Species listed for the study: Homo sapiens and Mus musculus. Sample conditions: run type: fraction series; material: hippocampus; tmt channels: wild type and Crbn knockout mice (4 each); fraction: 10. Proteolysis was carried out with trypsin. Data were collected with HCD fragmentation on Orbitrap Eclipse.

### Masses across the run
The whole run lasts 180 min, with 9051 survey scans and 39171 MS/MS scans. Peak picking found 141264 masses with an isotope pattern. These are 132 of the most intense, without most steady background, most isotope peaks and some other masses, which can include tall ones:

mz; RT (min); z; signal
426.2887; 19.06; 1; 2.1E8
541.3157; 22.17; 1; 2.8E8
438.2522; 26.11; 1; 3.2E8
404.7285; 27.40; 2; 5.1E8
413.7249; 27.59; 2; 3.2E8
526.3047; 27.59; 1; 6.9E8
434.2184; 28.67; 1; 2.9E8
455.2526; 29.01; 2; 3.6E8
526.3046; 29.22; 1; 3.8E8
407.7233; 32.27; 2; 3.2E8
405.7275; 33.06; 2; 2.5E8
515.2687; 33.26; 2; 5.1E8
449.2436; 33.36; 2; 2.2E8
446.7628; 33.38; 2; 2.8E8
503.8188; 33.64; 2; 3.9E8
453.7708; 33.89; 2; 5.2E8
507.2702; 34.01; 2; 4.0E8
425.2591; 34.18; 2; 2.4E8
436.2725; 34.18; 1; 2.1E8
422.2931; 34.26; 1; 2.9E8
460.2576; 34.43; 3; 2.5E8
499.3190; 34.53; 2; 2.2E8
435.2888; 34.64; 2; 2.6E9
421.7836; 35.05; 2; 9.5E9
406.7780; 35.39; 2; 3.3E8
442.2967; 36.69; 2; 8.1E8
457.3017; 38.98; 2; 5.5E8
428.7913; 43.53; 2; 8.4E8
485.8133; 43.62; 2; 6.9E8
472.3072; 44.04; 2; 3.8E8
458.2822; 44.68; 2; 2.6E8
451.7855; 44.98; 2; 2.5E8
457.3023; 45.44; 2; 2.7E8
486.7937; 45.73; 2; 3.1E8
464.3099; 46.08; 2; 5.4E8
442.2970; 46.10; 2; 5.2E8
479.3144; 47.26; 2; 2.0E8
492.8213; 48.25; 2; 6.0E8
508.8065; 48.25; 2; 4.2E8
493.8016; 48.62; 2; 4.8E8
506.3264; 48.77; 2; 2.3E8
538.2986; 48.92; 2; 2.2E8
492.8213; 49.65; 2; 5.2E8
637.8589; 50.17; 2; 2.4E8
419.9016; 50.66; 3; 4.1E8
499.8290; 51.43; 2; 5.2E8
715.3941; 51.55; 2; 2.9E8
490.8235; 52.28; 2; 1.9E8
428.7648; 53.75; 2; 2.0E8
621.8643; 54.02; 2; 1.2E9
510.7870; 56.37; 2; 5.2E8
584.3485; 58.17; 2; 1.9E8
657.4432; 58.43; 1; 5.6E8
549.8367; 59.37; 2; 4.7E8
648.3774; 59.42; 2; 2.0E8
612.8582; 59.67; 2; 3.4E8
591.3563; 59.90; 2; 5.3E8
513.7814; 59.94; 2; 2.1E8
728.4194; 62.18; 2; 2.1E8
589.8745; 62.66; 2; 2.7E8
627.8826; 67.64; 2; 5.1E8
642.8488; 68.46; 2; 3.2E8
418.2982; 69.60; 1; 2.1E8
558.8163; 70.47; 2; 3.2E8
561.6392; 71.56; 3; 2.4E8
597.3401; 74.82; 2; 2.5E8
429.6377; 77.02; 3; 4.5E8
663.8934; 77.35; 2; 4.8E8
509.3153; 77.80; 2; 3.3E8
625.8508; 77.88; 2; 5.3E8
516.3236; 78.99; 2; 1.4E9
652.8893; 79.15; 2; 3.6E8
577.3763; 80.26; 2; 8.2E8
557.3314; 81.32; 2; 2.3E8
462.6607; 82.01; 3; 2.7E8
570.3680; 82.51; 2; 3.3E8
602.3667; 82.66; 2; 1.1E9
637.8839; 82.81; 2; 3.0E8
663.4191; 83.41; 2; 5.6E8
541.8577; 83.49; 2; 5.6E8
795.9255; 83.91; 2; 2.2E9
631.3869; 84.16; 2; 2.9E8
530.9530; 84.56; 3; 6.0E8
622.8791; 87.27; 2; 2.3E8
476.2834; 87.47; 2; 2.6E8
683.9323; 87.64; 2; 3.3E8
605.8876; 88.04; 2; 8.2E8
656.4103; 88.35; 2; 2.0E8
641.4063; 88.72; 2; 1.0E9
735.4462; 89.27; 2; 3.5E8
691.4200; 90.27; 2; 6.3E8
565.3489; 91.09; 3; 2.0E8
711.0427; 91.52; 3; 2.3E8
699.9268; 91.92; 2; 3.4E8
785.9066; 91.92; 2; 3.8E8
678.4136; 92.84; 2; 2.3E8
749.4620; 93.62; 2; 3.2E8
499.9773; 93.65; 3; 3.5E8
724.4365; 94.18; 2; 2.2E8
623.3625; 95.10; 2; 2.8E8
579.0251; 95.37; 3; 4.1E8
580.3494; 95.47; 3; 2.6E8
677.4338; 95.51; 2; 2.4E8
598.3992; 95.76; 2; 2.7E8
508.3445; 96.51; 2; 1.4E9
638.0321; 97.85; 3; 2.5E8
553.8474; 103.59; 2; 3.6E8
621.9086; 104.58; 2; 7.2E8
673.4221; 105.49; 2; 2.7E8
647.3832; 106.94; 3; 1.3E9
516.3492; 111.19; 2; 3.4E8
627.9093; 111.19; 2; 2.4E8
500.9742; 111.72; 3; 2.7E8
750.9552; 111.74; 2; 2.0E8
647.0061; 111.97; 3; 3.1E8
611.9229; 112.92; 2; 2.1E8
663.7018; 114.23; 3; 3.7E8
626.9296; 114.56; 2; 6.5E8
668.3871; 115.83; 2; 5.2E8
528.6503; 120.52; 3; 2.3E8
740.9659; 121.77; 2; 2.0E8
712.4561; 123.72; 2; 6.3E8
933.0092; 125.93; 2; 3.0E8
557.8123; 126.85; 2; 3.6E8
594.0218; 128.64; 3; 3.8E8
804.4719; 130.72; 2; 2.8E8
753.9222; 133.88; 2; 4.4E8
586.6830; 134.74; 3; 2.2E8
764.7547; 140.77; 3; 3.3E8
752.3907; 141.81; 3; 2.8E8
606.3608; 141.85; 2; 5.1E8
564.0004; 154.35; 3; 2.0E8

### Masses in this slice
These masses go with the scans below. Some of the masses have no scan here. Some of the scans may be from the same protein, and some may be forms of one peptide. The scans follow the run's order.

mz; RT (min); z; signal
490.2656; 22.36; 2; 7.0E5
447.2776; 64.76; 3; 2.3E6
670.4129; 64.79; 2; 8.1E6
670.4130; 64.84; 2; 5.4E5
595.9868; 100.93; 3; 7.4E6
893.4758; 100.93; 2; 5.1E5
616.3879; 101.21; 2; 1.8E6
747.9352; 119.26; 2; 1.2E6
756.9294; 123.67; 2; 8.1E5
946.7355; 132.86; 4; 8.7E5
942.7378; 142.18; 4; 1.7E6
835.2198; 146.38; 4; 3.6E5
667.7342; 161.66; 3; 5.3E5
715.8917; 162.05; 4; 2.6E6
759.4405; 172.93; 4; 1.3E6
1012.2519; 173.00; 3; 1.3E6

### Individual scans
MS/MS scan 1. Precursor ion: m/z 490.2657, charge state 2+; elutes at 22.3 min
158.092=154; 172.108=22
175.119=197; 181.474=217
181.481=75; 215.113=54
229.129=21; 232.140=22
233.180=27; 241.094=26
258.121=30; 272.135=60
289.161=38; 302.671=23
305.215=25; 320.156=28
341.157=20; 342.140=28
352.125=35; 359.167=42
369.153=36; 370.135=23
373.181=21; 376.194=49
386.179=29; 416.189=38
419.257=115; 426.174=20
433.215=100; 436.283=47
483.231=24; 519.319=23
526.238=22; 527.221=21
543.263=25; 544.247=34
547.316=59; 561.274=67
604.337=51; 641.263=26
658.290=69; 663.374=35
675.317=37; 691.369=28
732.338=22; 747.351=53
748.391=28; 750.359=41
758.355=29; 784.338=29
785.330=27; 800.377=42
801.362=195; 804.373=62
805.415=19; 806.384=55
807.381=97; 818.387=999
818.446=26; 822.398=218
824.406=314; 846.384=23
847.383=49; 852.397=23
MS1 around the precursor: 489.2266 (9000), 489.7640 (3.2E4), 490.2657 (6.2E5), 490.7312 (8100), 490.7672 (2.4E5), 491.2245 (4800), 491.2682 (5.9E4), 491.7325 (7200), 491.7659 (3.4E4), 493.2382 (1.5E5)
Shortlist:
* (tmtpro)-NQGSGGR (high)
Annotation: y1-NH3 at 158.092, y1 at 175.119, y2-NH3 at 215.113, y2 at 232.140, y3-NH3 at 272.135, y3 at 289.161, intact tag at 305.215, y4-NH3 at 359.167, y4 at 376.194, y5-NH3 at 416.189, b1 at 419.257, y5 at 433.215, a2 at 519.319, y6-H2O at 543.263, y6-NH3 at 544.247, b2 at 547.316, y6 at 561.274, b3 at 604.337, a4 at 663.374, b4 at 691.369, b5 at 748.391, b6 at 805.415

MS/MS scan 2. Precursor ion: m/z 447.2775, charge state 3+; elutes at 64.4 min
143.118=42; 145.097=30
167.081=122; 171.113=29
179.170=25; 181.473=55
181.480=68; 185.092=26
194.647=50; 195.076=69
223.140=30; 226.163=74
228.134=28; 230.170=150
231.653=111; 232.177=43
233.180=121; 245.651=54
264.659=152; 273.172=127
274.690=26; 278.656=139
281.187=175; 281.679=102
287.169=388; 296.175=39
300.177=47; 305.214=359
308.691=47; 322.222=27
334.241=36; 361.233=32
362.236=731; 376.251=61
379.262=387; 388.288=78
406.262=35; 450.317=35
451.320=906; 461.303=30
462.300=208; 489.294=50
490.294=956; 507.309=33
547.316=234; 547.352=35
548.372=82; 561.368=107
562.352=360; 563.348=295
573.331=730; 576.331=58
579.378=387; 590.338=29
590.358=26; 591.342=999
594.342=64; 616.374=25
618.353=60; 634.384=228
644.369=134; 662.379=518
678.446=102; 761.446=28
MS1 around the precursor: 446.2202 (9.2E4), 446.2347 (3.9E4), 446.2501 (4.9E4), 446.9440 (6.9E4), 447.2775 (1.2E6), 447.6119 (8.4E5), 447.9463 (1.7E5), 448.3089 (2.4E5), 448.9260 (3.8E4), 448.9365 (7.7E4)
Shortlist:
* (tmtpro)-GQTAVQK(tmtpro) (high)
Annotation: int. AV-CO at 143.118, int. AV at 171.113, y1^2 at 226.163, int. VQ at 228.134, y2-NH3^2 at 281.679, intact tag at 305.214, a1 at 334.241, b1 at 362.236, y1 at 451.320, a2 at 462.300, b2 at 490.294, y2-H2O at 561.368, y2-NH3 at 562.352, a3 at 563.348, b3-H2O at 573.331, y2 at 579.378, b3 at 591.342, a4 at 634.384, b4-H2O at 644.369, b4 at 662.379, y3 at 678.446, b5 at 761.446

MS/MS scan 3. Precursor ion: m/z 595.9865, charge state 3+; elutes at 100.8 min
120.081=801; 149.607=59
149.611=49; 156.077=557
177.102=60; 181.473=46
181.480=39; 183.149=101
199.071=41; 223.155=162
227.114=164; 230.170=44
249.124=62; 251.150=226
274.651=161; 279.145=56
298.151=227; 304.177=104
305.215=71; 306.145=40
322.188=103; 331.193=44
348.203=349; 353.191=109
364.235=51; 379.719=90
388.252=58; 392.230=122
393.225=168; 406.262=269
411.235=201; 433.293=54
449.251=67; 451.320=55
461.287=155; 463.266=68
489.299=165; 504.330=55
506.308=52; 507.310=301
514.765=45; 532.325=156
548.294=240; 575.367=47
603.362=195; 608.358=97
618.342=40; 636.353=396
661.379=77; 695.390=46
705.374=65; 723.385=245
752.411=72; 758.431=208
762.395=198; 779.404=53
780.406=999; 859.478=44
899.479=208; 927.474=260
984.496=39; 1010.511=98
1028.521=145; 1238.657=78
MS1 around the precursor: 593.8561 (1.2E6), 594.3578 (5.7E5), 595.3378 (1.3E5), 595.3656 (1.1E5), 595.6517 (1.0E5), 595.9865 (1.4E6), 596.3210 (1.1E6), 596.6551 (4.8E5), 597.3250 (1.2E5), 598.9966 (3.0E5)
Shortlist:
* (tmtpro)-TTESGFTPLHIAAH (high)
Annotation: imm F at 120.081, y1 at 156.077, int. LH-CO at 223.155, y2 at 227.114, int. FT at 249.124, int. LH at 251.150, y5^2 at 274.651, y3 at 298.151, intact tag at 305.215, int. GFT at 306.145, int. HIA at 322.188, y6^2 at 331.193, int. PLH at 348.203, int. LHI at 364.235, y7^2 at 379.719, y4-H2O at 393.225, b1 at 406.262, y4 at 411.235, int. TPLH at 449.251, int. PLHI at 461.287, b2-H2O at 489.299, b2 at 507.310, int. PLHIA at 532.325, y5 at 548.294, int. PLHIAA at 603.362, a3 at 608.358, b3-H2O at 618.342, b3 at 636.353, y6 at 661.379, a4 at 695.390, b4-H2O at 705.374, b4 at 723.385, a5 at 752.411, y7 at 758.431, b5-H2O at 762.395, b5 at 780.406, y8 at 859.478, a6 at 899.479, b6 at 927.474, b7-H2O at 1010.511, b7 at 1028.521, b9 at 1238.657

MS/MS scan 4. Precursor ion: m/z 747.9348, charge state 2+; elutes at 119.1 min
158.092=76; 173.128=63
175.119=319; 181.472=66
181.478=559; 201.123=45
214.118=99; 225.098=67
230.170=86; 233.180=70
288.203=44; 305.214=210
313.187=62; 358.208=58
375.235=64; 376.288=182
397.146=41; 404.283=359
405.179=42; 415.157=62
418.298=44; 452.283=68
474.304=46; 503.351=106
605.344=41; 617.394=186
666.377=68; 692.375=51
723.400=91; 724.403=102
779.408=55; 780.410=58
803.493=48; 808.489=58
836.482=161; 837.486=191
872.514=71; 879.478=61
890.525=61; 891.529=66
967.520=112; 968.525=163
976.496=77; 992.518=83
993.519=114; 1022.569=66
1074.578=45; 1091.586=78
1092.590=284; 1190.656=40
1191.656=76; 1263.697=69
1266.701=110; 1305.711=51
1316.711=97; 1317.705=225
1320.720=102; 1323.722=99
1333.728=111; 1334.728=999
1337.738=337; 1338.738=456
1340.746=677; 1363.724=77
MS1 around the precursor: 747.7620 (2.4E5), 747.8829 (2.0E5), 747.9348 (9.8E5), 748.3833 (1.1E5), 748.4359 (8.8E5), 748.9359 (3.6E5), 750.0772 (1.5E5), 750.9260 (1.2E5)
Shortlist:
* (tmtpro)-VVNVSSMVSLR (high)
Annotation: y1-NH3 at 158.092, y1 at 175.119, y2 at 288.203, intact tag at 305.214, int. VNV at 313.187, y3-NH3 at 358.208, y3 at 375.235, a1 at 376.288, b1 at 404.283, int. VSSM at 405.179, y4 at 474.304, b2 at 503.351, y5 at 605.344, b3 at 617.394, y6 at 692.375, y7 at 779.408, b5 at 803.493, b6-H2O at 872.514, b6 at 890.525, b6+i at 891.529, y9 at 992.518, y10 at 1091.586

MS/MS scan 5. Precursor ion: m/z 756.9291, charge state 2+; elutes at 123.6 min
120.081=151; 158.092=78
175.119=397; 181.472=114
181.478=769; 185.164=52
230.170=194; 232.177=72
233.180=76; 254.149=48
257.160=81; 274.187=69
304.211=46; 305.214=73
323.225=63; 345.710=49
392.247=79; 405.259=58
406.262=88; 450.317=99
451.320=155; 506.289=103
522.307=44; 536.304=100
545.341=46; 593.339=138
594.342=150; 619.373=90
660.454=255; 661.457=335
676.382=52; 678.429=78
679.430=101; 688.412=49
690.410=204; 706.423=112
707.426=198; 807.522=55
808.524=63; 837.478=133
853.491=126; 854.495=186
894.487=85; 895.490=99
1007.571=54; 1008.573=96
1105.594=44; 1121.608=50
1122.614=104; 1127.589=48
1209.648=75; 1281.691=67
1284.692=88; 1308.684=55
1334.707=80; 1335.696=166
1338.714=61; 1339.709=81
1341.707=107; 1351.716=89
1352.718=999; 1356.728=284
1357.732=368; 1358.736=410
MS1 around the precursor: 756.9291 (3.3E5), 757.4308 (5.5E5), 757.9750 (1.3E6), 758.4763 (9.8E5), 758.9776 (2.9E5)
Shortlist:
* (tmtpro)-SNIAFMGTLVR (high)
Annotation: imm F at 120.081, y1-NH3 at 158.092, y1 at 175.119, y2-NH3 at 257.160, y2 at 274.187, intact tag at 305.214, b1 at 392.247, b2 at 506.289, y5 at 545.341, b3 at 619.373, y6 at 676.382, b4 at 690.410, b5 at 837.478, y8 at 894.487, y9 at 1007.571, y10 at 1121.608

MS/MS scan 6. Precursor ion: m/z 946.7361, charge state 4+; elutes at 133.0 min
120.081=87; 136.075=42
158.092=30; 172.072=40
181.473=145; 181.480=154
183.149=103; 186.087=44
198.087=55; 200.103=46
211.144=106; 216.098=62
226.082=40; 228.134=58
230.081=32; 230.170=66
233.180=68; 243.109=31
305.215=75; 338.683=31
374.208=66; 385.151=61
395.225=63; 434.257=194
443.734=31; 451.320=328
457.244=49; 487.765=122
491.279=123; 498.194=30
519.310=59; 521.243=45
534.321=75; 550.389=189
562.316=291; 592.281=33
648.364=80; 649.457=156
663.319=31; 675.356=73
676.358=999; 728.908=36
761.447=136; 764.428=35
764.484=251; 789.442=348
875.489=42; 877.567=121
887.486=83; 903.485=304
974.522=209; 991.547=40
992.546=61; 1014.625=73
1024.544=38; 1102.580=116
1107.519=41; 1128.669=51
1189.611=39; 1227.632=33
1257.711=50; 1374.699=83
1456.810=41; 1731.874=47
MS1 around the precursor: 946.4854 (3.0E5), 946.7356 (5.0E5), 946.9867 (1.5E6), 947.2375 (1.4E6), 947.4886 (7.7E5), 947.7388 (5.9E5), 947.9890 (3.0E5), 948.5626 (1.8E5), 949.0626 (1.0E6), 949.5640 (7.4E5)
Shortlist:
* (tmtpro)-EGANINAQSQNGFTPLYM(ox)AAQENHIDVVK(tmtpro) (high)
Annotation: imm F at 120.081, imm Y at 136.075, int. AN-CO at 158.092, int. NG at 172.072, int. PL-CO at 183.149, int. AN at 186.087, int. QS-H2O at 198.087, int. AQ at 200.103, int. PL at 211.144, int. QS at 216.098, int. NI at 228.134, int. QN at 243.109, intact tag at 305.215, int. PLY at 374.208, b1 at 434.257, y1 at 451.320, b2 at 491.279, int. PLYM(ox) at 521.243, a3 at 534.321, y2 at 550.389, b3 at 562.316, int. PLYM(ox)A at 592.281, a4 at 648.364, y3 at 649.457, int. PLYM(ox)AA at 663.319, b4 at 676.358, y10^2 at 728.908, a5 at 761.447, y11^2 at 764.428, y4 at 764.484, b5 at 789.442, a6 at 875.489, y5 at 877.567, b6 at 903.485, b7 at 974.522, y15-CH4SO^2 at 992.546, y6 at 1014.625, y15^2 at 1024.544, b8 at 1102.580, y7 at 1128.669, b9 at 1189.611, y8 at 1257.711, y10 at 1456.810

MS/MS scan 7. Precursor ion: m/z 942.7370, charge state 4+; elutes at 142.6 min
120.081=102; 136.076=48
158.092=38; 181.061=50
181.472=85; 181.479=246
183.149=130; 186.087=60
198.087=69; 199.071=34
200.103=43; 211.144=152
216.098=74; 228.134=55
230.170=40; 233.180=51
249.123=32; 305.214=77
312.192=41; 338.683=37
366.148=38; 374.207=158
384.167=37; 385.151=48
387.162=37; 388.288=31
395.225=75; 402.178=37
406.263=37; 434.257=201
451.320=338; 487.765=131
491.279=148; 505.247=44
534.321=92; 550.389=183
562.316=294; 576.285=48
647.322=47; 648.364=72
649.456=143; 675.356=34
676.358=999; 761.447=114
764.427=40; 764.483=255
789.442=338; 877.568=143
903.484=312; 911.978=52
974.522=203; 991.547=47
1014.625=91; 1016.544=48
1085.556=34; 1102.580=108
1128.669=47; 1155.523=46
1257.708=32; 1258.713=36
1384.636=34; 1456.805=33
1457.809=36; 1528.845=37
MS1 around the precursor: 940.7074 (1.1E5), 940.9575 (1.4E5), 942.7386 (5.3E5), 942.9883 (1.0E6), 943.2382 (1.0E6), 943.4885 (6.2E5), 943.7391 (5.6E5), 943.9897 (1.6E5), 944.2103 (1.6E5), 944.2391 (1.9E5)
Relative to scan 6, this peptide measures about 16.00 Da lighter. Recurring here: scan 6's y3, y4, y5, y6, y7, y8, y10 and y11^2. Moved by the same mass, divided by the ion's charge: that scan's y15^2 to 1016.544.
Shortlist:
* (tmtpro)-EGANINAQSQNGFTPLYMAAQENHIDVVK(tmtpro) (high)
Annotation: imm F at 120.081, imm Y at 136.076, int. AN-CO at 158.092, int. PL-CO at 183.149, int. AN at 186.087, int. QS-H2O at 198.087, int. AQ at 200.103, int. PL at 211.144, int. QS at 216.098, int. NI at 228.134, int. FT at 249.123, intact tag at 305.214, int. TPL at 312.192, int. YMA at 366.148, int. PLY at 374.207, int. SQNG at 387.162, int. MAAQ at 402.178, a1 at 406.263, b1 at 434.257, y1 at 451.320, b2 at 491.279, int. PLYM at 505.247, a3 at 534.321, y2 at 550.389, b3 at 562.316, int. PLYMA at 576.285, int. PLYMAA at 647.322, a4 at 648.364, y3 at 649.456, b4 at 676.358, a5 at 761.447, y11^2 at 764.427, y4 at 764.483, b5 at 789.442, y5 at 877.568, b6 at 903.484, b7 at 974.522, y6 at 1014.625, y15^2 at 1016.544, b8-NH3 at 1085.556, b8 at 1102.580, y7 at 1128.669, y8 at 1257.708, y8+i at 1258.713, y10 at 1456.805, y10+i at 1457.809

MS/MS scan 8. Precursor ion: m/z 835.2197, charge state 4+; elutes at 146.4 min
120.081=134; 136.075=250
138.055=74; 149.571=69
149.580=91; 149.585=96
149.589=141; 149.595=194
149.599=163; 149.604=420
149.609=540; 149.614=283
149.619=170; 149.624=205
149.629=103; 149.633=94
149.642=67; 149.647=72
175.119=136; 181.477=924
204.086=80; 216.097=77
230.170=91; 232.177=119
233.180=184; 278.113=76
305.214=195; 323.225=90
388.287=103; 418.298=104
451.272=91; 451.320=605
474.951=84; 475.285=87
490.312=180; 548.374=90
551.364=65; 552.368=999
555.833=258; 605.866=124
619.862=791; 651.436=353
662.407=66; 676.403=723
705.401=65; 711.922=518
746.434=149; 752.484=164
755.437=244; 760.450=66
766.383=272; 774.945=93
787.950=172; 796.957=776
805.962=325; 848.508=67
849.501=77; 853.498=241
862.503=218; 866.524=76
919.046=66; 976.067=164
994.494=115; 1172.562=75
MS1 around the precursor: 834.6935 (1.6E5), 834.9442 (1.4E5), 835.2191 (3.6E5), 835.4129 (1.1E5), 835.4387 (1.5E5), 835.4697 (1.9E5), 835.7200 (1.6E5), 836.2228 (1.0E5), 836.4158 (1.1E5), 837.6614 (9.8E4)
Shortlist:
* (tmtpro)-K(tmtpro)NQMQIASTLLNYGAETNTVTK(tmtpro) (high)
Annotation: imm Y at 136.075, int. TN at 216.097, int. NY at 278.113, intact tag at 305.214, y1 at 451.320, y6-H2O^2 at 475.285, b3^2 at 490.312, y2 at 552.368, b4^2 at 555.833, b5^2 at 619.862, y3 at 651.436, b6^2 at 676.403, b7^2 at 711.922, b8-H2O^2 at 746.434, y4 at 752.484, b8^2 at 755.437, b9-H2O^2 at 796.957, b9^2 at 805.962, y5-H2O at 848.508, y5-NH3 at 849.501, b10-H2O^2 at 853.498, b10^2 at 862.503, y5 at 866.524, b11^2 at 919.046, b12^2 at 976.067

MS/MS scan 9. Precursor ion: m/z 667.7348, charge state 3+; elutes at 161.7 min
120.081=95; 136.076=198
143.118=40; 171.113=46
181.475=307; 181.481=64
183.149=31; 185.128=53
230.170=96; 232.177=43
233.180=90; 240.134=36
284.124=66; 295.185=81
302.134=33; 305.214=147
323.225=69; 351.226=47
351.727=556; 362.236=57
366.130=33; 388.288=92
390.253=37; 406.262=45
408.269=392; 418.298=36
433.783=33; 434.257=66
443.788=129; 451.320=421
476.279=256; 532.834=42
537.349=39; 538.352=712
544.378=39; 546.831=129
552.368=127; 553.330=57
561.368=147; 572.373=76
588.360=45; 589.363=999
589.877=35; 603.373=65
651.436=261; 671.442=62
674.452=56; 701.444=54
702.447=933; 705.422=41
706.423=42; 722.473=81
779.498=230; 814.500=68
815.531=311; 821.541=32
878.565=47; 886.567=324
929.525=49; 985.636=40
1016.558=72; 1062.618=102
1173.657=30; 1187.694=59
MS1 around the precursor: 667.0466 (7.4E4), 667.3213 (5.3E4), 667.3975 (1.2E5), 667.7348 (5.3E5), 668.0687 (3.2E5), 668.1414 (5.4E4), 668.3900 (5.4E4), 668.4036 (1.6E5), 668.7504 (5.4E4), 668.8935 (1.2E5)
Shortlist:
* (tmtpro)-GNIILAVSDYISK(tmtpro) (high)
Annotation: imm Y at 136.076, int. AV-CO at 143.118, int. AV at 171.113, int. LA at 185.128, int. VSD-H2O at 284.124, int. VSD at 302.134, intact tag at 305.214, b1 at 362.236, int. SDY at 366.130, y1 at 451.320, b2 at 476.279, y2 at 538.352, a3 at 561.368, b3 at 589.363, y3 at 651.436, a4 at 674.452, b4 at 702.447, y4 at 814.500, b5 at 815.531, b6 at 886.567, y5 at 929.525, b7 at 985.636, y6 at 1016.558, b9 at 1187.694

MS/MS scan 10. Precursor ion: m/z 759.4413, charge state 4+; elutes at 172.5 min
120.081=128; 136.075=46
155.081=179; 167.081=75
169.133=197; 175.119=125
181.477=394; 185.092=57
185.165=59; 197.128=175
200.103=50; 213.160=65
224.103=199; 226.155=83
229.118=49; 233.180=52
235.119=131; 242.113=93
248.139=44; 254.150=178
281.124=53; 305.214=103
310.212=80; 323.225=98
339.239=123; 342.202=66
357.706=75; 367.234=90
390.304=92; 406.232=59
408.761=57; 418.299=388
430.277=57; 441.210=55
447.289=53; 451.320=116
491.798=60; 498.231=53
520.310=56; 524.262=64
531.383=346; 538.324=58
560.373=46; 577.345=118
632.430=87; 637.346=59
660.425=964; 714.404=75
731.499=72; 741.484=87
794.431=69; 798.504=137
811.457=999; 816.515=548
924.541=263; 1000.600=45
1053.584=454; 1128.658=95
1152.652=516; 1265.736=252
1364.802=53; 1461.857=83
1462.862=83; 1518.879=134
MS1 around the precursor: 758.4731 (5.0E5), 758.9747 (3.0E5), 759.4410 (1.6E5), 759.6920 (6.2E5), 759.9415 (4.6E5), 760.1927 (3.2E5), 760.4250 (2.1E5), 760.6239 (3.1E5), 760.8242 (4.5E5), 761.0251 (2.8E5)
Shortlist:
* (tmtpro)-LIEVGPSGAQFLGPVIVEIPHFAALR (high)
Annotation: imm F at 120.081, int. GP at 155.081, int. PS-H2O at 167.081, int. PV-CO at 169.133, y1 at 175.119, int. PS at 185.092, int. VI-CO at 185.165, int. PV at 197.128, int. AQ at 200.103, int. VI at 213.160, int. GPS-H2O at 224.103, int. EV at 229.118, int. PH at 235.119, int. GPS at 242.113, int. VGP at 254.150, intact tag at 305.214, int. PVI at 310.212, int. IEV at 342.202, y6^2 at 357.706, int. LGPV at 367.234, a1 at 390.304, y7^2 at 406.232, b1 at 418.299, y4 at 430.277, int. PSGAQ at 441.210, int. PHFAA at 524.262, b2 at 531.383, int. PVIVE at 538.324, y5 at 577.345, a3 at 632.430, int. PHFAAL at 637.346, b3 at 660.425, y6 at 714.404, b4-H2O at 741.484, y7-NH3 at 794.431, b5-H2O at 798.504, y7 at 811.457, b5 at 816.515, y8 at 924.541, b7 at 1000.600, y9 at 1053.584, b9 at 1128.658, y10 at 1152.652, y11 at 1265.736, y12 at 1364.802, y13 at 1461.857, y13+i at 1462.862, y14 at 1518.879

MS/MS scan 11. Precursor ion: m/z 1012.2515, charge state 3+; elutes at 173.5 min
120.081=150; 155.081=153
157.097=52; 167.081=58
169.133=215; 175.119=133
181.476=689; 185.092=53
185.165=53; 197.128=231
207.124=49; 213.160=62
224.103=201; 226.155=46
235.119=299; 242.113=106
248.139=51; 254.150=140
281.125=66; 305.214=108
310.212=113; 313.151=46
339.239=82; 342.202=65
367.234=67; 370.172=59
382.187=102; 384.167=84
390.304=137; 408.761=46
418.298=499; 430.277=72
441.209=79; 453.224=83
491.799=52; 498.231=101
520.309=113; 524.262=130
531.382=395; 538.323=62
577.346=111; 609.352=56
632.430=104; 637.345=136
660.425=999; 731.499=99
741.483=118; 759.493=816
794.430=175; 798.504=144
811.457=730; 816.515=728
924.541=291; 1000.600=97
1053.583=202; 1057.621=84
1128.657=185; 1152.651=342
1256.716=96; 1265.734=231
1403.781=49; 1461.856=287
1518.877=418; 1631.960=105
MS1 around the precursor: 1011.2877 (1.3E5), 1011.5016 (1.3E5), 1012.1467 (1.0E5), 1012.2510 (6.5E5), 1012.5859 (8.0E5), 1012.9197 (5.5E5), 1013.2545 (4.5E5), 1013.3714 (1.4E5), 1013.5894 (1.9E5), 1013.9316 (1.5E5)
The same neutral mass as scan 10, at another charge. Shared peaks include scan 10's y5, y7, y8, y9, y10, y11, y13 and y14.
Shortlist:
* (tmtpro)-LIEVGPSGAQFLGPVIVEIPHFAALR (high)
Annotation: imm F at 120.081, int. GP at 155.081, int. VG at 157.097, int. PS-H2O at 167.081, int. PV-CO at 169.133, y1 at 175.119, int. PS at 185.092, int. VI-CO at 185.165, int. PV at 197.128, int. PH-CO at 207.124, int. VI at 213.160, int. GPS-H2O at 224.103, int. PH at 235.119, int. GPS at 242.113, int. VGP at 254.150, intact tag at 305.214, int. PVI at 310.212, int. PSGA at 313.151, int. IEV at 342.202, int. LGPV at 367.234, int. PHF at 382.187, a1 at 390.304, b1 at 418.298, y4 at 430.277, int. PSGAQ at 441.209, int. PHFA at 453.224, int. PHFAA at 524.262, b2 at 531.382, int. PVIVE at 538.323, y5 at 577.346, a3 at 632.430, int. PHFAAL at 637.345, b3 at 660.425, a4 at 731.499, b4-H2O at 741.483, b4 at 759.493, y7-NH3 at 794.430, b5-H2O at 798.504, y7 at 811.457, b5 at 816.515, y8 at 924.541, b7 at 1000.600, y9 at 1053.583, b8 at 1057.621, b9 at 1128.657, y10 at 1152.651, b10 at 1256.716, y11 at 1265.734, b11 at 1403.781, y13 at 1461.856, y14 at 1518.877, y15 at 1631.960

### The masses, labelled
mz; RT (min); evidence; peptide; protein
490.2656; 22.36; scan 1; (tmtpro)-NQGSGGR; Fam120b
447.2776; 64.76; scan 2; (tmtpro)-GQTAVQK(tmtpro); Cbr1
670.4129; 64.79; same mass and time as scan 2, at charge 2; (tmtpro)-GQTAVQK(tmtpro); Cbr1
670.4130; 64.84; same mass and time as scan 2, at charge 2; (tmtpro)-GQTAVQK(tmtpro); Cbr1
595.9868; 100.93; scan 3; (tmtpro)-TTESGFTPLHIAAH; Ank2
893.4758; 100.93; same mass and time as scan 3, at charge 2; (tmtpro)-TTESGFTPLHIAAH; Ank2
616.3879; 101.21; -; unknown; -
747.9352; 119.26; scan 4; (tmtpro)-VVNVSSMVSLR; Cbr1
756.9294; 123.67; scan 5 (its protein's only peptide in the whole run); (tmtpro)-SNIAFMGTLVR; Atp2c1 (rests on one peptide)
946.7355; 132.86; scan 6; (tmtpro)-EGANINAQSQNGFTPLYM(ox)AAQENHIDVVK(tmtpro); Ank2
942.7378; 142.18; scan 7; (tmtpro)-EGANINAQSQNGFTPLYMAAQENHIDVVK(tmtpro); Ank2
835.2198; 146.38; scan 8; (tmtpro)-K(tmtpro)NQMQIASTLLNYGAETNTVTK(tmtpro); Ank2
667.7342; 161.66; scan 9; (tmtpro)-GNIILAVSDYISK(tmtpro); Fam120b
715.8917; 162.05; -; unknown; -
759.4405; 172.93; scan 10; (tmtpro)-LIEVGPSGAQFLGPVIVEIPHFAALR; Ank2
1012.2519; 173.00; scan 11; (tmtpro)-LIEVGPSGAQFLGPVIVEIPHFAALR; Ank2

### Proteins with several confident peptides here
- Scans 1 and 9: 2 peptides of Constitutive coactivator of peroxisome proliferator-activated receptor gamma (Fam120b, Q6RI63). These scans cover residues 261-273 and 770-776 of its 786 residues.
- Scans 2 and 4: 2 peptides of Carbonyl reductase [NADPH] 1 (Cbr1, P48758). These scans cover residues 43-49 and 135-145 of its 277 residues.
- Scans 3, 6, 7, 8, 10 and 11: 4 peptides of Ankyrin-2 (Ank2, Q8C8R3). These scans cover residues 119-147, 229-242, 639-660 and 1030-1055 of its 3898 residues.